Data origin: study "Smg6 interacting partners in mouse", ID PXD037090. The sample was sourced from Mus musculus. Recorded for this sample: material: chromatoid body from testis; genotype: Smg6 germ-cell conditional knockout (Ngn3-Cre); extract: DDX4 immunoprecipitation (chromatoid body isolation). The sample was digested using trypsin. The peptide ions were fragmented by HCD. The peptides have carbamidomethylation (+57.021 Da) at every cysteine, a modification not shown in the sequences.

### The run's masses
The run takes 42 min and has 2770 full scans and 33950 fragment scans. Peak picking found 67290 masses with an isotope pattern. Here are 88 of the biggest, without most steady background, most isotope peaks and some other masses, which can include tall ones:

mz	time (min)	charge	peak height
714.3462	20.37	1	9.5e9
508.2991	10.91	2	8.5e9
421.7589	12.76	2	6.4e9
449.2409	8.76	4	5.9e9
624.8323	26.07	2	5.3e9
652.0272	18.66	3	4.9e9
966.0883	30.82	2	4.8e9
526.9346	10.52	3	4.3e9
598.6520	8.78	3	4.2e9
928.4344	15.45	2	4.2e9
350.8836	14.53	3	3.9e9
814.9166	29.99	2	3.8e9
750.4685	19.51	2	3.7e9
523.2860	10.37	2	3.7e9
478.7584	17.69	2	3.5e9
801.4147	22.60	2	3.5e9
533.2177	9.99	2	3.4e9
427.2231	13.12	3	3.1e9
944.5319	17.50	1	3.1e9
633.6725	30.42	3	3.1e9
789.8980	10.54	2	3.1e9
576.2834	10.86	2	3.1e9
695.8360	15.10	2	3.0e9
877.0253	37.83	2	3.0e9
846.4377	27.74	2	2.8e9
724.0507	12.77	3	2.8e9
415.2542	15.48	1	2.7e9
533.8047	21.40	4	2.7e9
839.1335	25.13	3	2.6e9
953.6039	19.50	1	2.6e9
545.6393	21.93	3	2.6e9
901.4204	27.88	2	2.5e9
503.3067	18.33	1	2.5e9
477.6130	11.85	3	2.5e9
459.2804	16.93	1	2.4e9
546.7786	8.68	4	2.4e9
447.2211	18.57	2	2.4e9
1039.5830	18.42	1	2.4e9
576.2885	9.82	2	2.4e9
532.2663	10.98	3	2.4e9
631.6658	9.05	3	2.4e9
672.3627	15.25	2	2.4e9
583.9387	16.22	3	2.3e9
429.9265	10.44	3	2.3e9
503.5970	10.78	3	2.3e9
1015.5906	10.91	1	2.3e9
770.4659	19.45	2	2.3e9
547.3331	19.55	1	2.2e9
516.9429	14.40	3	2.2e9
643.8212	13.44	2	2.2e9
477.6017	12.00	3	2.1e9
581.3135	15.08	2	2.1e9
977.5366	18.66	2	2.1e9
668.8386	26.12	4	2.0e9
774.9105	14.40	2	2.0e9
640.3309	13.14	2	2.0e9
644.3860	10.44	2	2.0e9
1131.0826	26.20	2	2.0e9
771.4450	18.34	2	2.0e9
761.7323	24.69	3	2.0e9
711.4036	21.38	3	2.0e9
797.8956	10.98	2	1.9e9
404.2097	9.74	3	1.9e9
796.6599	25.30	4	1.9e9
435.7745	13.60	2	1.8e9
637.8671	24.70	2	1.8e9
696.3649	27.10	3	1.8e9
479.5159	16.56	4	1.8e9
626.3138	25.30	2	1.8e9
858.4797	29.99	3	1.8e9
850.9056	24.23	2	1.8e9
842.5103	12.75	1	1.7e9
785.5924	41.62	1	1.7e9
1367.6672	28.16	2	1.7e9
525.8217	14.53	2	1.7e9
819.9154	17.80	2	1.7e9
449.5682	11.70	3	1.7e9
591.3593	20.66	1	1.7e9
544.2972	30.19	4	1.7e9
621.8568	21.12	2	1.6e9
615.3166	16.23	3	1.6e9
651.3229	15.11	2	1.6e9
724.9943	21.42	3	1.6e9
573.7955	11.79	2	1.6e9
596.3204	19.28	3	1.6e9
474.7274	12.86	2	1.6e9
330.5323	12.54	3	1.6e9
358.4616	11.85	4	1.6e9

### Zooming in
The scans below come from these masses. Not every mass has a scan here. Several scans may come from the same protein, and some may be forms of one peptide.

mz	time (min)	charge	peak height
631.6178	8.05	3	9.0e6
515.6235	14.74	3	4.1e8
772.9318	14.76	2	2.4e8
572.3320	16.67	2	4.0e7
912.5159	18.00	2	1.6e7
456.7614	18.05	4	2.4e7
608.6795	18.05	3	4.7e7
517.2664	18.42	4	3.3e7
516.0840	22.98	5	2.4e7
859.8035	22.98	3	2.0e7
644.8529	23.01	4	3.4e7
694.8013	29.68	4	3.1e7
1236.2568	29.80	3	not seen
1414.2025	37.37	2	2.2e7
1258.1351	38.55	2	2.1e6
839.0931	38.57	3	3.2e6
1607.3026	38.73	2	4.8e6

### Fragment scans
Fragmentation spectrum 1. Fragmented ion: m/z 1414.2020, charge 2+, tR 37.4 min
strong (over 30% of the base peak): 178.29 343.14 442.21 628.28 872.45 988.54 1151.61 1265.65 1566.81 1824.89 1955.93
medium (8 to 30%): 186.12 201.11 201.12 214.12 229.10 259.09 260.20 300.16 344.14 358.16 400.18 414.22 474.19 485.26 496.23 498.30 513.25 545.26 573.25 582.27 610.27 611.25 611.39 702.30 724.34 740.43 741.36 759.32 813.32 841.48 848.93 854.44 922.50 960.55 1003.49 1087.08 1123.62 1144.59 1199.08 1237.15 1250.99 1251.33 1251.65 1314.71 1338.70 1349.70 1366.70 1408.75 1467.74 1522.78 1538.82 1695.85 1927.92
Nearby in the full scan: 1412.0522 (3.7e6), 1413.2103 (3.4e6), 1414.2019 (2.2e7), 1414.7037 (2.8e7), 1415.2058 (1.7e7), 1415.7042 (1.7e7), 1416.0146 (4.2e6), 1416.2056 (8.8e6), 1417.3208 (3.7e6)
Likeliest peptide: ILRDIETFYNTTVEEMPMNVADLI [near certain, 99%]
Fragment annotation:
300.16  int. ADL
343.14  int. PMN
358.16  int. DIE
400.18  int. NVAD
442.21  int. PMNV
498.30  b(4)+
611.39  b(5)+
628.28  int. PMNVAD
740.43  b(6)+
841.48  b(7)+
854.44  y(8)-H2O+
872.45  y(8)+
960.55  a(8)+
988.54  b(8)+
1003.49  y(9)+
1151.61  b(9)+
1199.08  b(20)++
1265.65  b(10)+
1338.70  a(11)+
1366.70  b(11)+
1467.74  b(12)+
1538.82  a(13)+
1566.81  b(13)+
1695.85  b(14)+
1824.89  b(15)+
1955.93  b(16)+

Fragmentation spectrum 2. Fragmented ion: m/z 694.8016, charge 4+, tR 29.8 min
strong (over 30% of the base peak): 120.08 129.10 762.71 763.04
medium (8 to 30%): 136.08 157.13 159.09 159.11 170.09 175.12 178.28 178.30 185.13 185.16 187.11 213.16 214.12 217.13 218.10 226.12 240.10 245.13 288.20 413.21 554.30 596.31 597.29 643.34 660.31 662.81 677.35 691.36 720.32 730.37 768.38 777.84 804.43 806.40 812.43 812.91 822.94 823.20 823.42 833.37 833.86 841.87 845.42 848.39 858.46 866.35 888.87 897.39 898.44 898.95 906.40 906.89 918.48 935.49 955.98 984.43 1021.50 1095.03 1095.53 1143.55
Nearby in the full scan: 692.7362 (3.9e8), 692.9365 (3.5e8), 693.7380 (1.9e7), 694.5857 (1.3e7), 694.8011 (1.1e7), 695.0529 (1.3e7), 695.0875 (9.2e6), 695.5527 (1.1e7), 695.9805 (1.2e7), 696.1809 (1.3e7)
Likeliest peptide: WASFMDAGVEQDDMEEMLHELHR [near certain, 99%]
Fragment annotation:
120.08  imm F
159.09  imm W
175.12  y(1)+
554.30  y(4)+
597.29  y(9)++
662.81  y(10)++
691.36  y(5)+
720.32  y(11)++
777.84  y(12)++
841.87  y(13)++
866.35  b(8)+
906.40  y(14)++
906.89  y(14)++ 13C
935.49  y(7)+
984.43  y(16)++

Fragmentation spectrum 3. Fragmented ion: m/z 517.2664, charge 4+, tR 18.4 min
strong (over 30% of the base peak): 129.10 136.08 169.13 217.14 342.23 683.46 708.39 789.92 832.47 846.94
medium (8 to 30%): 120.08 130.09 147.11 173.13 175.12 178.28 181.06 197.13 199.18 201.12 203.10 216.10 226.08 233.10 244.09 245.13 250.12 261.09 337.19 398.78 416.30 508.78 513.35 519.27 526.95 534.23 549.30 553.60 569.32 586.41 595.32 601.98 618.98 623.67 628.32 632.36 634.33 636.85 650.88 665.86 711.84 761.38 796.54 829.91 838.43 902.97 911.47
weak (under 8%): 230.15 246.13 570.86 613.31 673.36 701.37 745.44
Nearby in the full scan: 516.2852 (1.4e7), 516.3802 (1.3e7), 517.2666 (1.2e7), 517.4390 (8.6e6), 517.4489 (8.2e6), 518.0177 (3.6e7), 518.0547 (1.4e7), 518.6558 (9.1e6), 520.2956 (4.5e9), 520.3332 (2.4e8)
Likeliest peptide: IMENYDCDTKLPGLLKR [near certain, 99%]
Fragment annotation:
136.08  imm Y
175.12  y(1)+
216.10  int. EN-CO
217.14  a(2)+
226.08  int. EN-H2O
230.15  int. TK
233.10  int. ME-CO
244.09  int. EN
245.13  b(2)+
261.09  int. ME
342.23  y(6)++
398.78  y(7)++
416.30  y(3)+
513.35  y(9)++
526.95  y(13)+++
570.86  y(10)++
586.41  y(5)+
650.88  y(11)++
683.46  y(6)+
708.39  y(12)++
789.92  y(13)++
796.54  y(7)+
838.43  y(14)-NH3++
846.94  y(14)++
911.47  y(15)++

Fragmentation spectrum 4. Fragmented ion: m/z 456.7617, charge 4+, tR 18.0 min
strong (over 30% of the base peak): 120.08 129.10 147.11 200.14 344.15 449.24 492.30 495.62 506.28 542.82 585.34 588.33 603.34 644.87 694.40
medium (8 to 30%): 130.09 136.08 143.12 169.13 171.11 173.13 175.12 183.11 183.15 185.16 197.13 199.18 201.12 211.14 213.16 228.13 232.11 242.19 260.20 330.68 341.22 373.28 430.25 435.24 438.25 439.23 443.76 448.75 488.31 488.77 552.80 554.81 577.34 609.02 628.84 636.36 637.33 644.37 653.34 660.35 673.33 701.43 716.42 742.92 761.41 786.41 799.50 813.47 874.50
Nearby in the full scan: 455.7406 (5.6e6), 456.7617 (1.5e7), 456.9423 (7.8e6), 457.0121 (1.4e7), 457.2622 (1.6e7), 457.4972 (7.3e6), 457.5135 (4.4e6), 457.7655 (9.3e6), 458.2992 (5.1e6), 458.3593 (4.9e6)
Likeliest peptide: KLLSSDRNPPIDDLIK [near certain, 99%]
Fragment annotation:
129.10  y(1)-H2O+
130.09  y(1)-NH3+
147.11  y(1)+
169.13  b(3)-H2O++
242.19  b(2)+
260.20  y(2)+
344.15  int. IDD
373.28  y(3)+
448.75  b(8)-H2O++
449.24  b(8)-NH3++
488.31  y(4)+
506.28  b(9)++
554.81  b(10)++
603.34  y(5)+
660.35  b(12)-NH3++
716.42  y(6)+
813.47  y(7)+

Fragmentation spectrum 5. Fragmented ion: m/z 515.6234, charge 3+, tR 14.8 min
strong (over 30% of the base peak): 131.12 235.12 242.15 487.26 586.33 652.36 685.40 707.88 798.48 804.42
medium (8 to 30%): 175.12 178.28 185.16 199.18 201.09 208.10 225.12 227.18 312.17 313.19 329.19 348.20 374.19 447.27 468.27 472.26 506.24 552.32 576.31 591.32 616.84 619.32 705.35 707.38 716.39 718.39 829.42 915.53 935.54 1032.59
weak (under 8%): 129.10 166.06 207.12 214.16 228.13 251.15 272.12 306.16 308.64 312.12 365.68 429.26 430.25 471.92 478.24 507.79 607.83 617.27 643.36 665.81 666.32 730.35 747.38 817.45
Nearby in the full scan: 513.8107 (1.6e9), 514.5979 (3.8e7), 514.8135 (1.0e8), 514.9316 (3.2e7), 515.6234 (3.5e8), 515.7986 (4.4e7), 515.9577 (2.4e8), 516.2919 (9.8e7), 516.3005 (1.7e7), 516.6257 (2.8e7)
Likeliest peptide: LQAEAPHIVVGTPGR [near certain, 99%]
Fragment annotation:
175.12  y(1)+
201.09  int. AE
207.12  int. PH-CO
214.16  a(2)+
225.12  b(2)-NH3+
235.12  int. PH
242.15  b(2)+
251.15  int. HI
272.12  int. AEA
306.16  int. APH
312.17  y(3)-NH3+
313.19  b(3)+
329.19  y(3)+
348.20  int. PHI
365.68  b(7)-NH3++
374.19  b(7)++
430.25  y(4)+
447.27  int. PHIV
468.27  y(9)++
487.26  y(5)+
507.79  y(10)-H2O++
552.32  y(11)++
586.33  y(6)+
607.83  y(12)-H2O++
616.84  y(12)++
643.36  y(13)-H2O++
652.36  y(13)++
685.40  y(7)+
707.38  y(14)-H2O++
707.88  y(14)-NH3++
716.39  y(14)++
730.35  b(7)-NH3+
747.38  b(7)+
798.48  y(8)+
935.54  y(9)+
1032.59  y(10)+

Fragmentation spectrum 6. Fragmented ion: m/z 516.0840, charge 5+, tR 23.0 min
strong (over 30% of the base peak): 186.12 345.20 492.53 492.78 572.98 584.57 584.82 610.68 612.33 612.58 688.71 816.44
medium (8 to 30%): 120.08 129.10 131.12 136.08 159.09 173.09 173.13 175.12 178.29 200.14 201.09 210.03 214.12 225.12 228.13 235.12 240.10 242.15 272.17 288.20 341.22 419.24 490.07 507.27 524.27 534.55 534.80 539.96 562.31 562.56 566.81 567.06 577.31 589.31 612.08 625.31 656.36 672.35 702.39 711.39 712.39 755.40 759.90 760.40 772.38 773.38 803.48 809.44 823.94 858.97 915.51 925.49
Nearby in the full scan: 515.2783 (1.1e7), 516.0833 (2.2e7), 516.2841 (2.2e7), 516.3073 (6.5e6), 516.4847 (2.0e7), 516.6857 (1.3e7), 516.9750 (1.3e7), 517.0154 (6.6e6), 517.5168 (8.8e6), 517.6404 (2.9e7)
Likeliest peptide: LQAEAPHIVVGTPGRVFDMLNRR [near certain, 99%]
Fragment annotation:
120.08  imm F
175.12  y(1)+
225.12  b(2)-NH3+
242.15  b(2)+
345.20  y(5)++
419.24  int. APHI
539.96  y(14)+++
572.98  y(15)+++
610.68  y(16)+++
656.36  y(17)+++
688.71  y(18)+++
711.39  b(20)+++
712.39  y(19)+++
759.90  y(13)++
760.40  y(13)++ 13C
809.44  y(14)++
858.97  y(15)++
915.51  y(16)++

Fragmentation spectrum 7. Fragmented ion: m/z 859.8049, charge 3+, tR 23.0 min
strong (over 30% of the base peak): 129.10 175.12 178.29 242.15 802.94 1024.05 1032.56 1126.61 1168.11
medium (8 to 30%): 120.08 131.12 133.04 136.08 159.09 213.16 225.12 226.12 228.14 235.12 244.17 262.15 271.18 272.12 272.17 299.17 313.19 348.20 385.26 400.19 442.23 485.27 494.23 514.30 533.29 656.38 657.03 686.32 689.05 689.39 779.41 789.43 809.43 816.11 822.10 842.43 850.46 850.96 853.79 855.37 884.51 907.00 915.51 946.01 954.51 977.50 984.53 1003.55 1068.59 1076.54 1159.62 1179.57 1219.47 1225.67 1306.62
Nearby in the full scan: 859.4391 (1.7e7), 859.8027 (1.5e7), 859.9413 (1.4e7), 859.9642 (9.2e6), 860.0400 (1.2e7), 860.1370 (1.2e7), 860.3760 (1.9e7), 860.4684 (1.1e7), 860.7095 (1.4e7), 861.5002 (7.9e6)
Likeliest peptide: LQAEAPHIVVGTPGRVFDMLNRR as its M+1 isotope [very likely, 90%]
Fragment annotation:
120.08  imm F
175.12  y(1)+
225.12  b(2)-NH3+
242.15  b(2)+
272.12  int. AEA
313.19  b(3)+
348.20  int. PHI
442.23  b(4)+
689.39  y(5)+
809.43  y(14)++
850.46  y(15)-NH3++
850.96  y(15)-NH3++ 13C
853.79  parent-NH3+++
907.00  y(16)-NH3++
915.51  y(16)++
1024.05  y(18)-NH3++
1032.56  y(18)++
1159.62  y(21)-NH3++

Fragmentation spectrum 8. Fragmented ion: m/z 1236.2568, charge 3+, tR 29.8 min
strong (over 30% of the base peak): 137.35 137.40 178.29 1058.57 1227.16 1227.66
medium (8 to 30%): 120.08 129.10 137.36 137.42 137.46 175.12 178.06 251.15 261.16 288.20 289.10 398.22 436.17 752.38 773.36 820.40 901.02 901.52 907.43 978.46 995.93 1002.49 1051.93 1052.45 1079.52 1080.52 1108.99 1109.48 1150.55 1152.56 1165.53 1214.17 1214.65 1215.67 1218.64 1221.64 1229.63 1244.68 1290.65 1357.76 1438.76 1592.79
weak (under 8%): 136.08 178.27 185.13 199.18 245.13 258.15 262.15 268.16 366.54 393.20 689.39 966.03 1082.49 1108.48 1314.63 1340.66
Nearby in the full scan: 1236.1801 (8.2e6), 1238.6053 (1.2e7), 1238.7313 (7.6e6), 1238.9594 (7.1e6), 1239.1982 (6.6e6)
Likeliest peptide: CQFSLAQ(+0.98)ECLHHAQDYGGLLLLATASGNASMVNK as its M+1 isotope [long shot, 35%]; or CQFSLAQECLHHAQ(+0.98)DYGGLLLLATASGNASMVNK as its M+1 isotope [long shot, 30%]; or CQFSLAQECLHHAQDYGGLLLLATASGNASMVNK as its M+2 isotope [long shot, 25%]
Fragment annotation, taking the likeliest candidate:
120.08  imm F
129.10  y(1)-H2O+
136.08  imm Y
261.16  y(2)+
289.10  b(2)+
436.17  b(3)+
820.40  y(8)+
907.43  y(9)+
978.46  y(10)+
1052.45  b(18)++
1079.52  y(11)+
1080.52  y(11)+ 13C
1108.99  b(19)++
1150.55  y(12)+
1165.53  b(20)++

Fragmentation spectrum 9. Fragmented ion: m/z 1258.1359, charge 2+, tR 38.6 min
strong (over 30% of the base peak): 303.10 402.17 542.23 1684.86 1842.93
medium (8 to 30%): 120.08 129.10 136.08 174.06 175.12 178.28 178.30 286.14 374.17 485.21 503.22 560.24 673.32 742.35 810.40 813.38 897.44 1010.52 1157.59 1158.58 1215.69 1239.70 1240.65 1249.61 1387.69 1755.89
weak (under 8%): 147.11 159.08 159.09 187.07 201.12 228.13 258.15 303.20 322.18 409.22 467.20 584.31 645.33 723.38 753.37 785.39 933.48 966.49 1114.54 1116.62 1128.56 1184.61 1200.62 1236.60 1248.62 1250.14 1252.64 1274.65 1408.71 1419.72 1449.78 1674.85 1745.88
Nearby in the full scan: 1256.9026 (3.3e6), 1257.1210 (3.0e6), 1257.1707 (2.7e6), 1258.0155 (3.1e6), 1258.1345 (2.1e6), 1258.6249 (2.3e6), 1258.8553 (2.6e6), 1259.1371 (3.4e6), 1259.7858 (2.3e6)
Likeliest peptide: (+42.01)-MEVTGISAPTVMVFISSSLNSFR [near certain, 99%]
Fragment annotation:
120.08  imm F
159.08  int. TG
174.06  b(1)+
175.12  y(1)+
201.12  int. VT
228.13  int. LN
258.15  int. VTG
303.10  b(2)+
322.18  y(2)+
374.17  a(3)+
402.17  b(3)+
409.22  y(3)+
485.21  b(4)-H2O+
503.22  b(4)+
542.23  b(5)-H2O+
560.24  b(5)+
673.32  b(6)+
723.38  y(6)+
742.35  b(7)-H2O+
810.40  y(7)+
813.38  b(8)-H2O+
897.44  y(8)+
1010.52  y(9)+
1128.56  b(11)+
1157.59  y(10)+
1249.61  parent-NH3++
1387.69  y(12)+
1684.86  y(15)+
1755.89  y(16)+
1842.93  y(17)+

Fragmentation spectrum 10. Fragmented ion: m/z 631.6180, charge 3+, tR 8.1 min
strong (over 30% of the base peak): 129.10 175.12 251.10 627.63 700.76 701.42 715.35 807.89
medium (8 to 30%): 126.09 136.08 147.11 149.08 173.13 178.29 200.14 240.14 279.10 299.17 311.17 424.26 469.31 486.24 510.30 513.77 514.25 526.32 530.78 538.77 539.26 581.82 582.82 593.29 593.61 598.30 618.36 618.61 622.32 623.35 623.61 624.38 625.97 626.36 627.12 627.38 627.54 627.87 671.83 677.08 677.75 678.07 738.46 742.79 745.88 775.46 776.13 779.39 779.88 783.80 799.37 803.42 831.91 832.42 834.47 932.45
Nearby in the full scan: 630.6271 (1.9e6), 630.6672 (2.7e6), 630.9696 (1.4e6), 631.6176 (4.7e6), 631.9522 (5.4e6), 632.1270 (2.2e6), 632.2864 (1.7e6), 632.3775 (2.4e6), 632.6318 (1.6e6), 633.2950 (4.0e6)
Likeliest peptide: DYGQSSNDRKYESTSR [very likely, 90%]
Fragment annotation:
136.08  imm Y
175.12  y(1)+
251.10  a(2)+
279.10  b(2)+
513.77  y(8)++
671.83  y(11)++
715.35  y(12)++
799.37  y(14)-NH3++
807.89  y(14)++

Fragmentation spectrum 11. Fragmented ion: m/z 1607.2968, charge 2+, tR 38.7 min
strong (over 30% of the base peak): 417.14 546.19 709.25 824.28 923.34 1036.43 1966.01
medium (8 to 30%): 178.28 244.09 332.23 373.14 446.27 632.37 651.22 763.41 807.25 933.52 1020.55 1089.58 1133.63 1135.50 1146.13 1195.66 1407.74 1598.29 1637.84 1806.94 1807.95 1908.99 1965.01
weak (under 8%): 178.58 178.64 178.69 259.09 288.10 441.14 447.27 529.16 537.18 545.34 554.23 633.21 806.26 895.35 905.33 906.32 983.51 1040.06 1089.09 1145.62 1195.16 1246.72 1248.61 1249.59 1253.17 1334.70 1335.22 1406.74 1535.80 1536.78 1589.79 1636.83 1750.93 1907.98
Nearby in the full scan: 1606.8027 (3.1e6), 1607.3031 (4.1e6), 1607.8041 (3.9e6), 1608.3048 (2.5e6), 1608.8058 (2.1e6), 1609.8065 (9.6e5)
Likeliest peptide: (+42.01)-MDEEYDVIVLGTGLTECILSGIMSVNGKK [near certain, 99%]
Fragment annotation:
332.23  y(3)+
446.27  y(4)+
529.16  b(4)-H2O+
537.18  int. DEEY
545.34  y(5)+
632.37  y(6)+
763.41  y(7)+
807.25  b(6)-H2O+
906.32  b(7)-H2O+
933.52  y(9)+
1020.55  y(10)+
1089.09  y(21)++
1089.58  y(21)++ 13C
1133.63  y(11)+
1145.62  y(22)++
1146.13  y(22)++ 13C
1195.16  y(23)++
1195.66  y(23)++ 13C
1246.72  y(12)+
1406.74  y(13)+
1407.74  y(13)+ 13C
1535.80  y(14)+
1598.29  parent-H2O++
1636.83  y(15)+
1637.84  y(15)+ 13C
1806.94  y(17)+
1807.95  y(17)+ 13C
1907.98  y(18)+
1908.99  y(18)+ 13C
1965.01  y(19)+
1966.01  y(19)+ 13C

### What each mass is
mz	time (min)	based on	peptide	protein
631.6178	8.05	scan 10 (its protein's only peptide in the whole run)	DYGQSSNDRKYESTSR	Rbmyf9 (or a close relative) (rests on one peptide)
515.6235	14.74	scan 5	LQAEAPHIVVGTPGR	Eif4a2
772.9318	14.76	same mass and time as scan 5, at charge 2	LQAEAPHIVVGTPGR	Eif4a2
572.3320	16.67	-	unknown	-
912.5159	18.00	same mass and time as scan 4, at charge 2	KLLSSDRNPPIDDLIK	Kpna3 (or a close relative)
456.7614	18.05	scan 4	KLLSSDRNPPIDDLIK	Kpna3 (or a close relative)
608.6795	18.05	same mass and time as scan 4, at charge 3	KLLSSDRNPPIDDLIK	Kpna3 (or a close relative)
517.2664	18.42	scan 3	IMENYDCDTKLPGLLKR	Abcf3
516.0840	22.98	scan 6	LQAEAPHIVVGTPGRVFDMLNRR	Eif4a2
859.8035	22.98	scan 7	LQAEAPHIVVGTPGRVFDMLNRR as its M+1 isotope	Eif4a2
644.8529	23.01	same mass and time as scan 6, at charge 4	LQAEAPHIVVGTPGRVFDMLNRR	Eif4a2
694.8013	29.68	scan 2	WASFMDAGVEQDDMEEMLHELHR	Msto1
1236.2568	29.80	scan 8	CQFSLAQ(+0.98)ECLHHAQDYGGLLLLATASGNASMVNK as its M+1 isotope (uncertain)	Copb2
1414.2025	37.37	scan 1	ILRDIETFYNTTVEEMPMNVADLI	Eif4a2
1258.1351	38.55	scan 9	(+42.01)-MEVTGISAPTVMVFISSSLNSFR	Tbcb
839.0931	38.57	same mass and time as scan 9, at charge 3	(+42.01)-MEVTGISAPTVMVFISSSLNSFR	Tbcb
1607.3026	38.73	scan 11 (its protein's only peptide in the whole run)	(+42.01)-MDEEYDVIVLGTGLTECILSGIMSVNGKK	Gdi1 (rests on one peptide)

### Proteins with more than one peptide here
- Scans 1, 5, 6 and 7: 3 peptides of Eukaryotic initiation factor 4A-II (Eif4a2, P10630). These scans cover residues 148-170 and 384-407 of its 407 residues.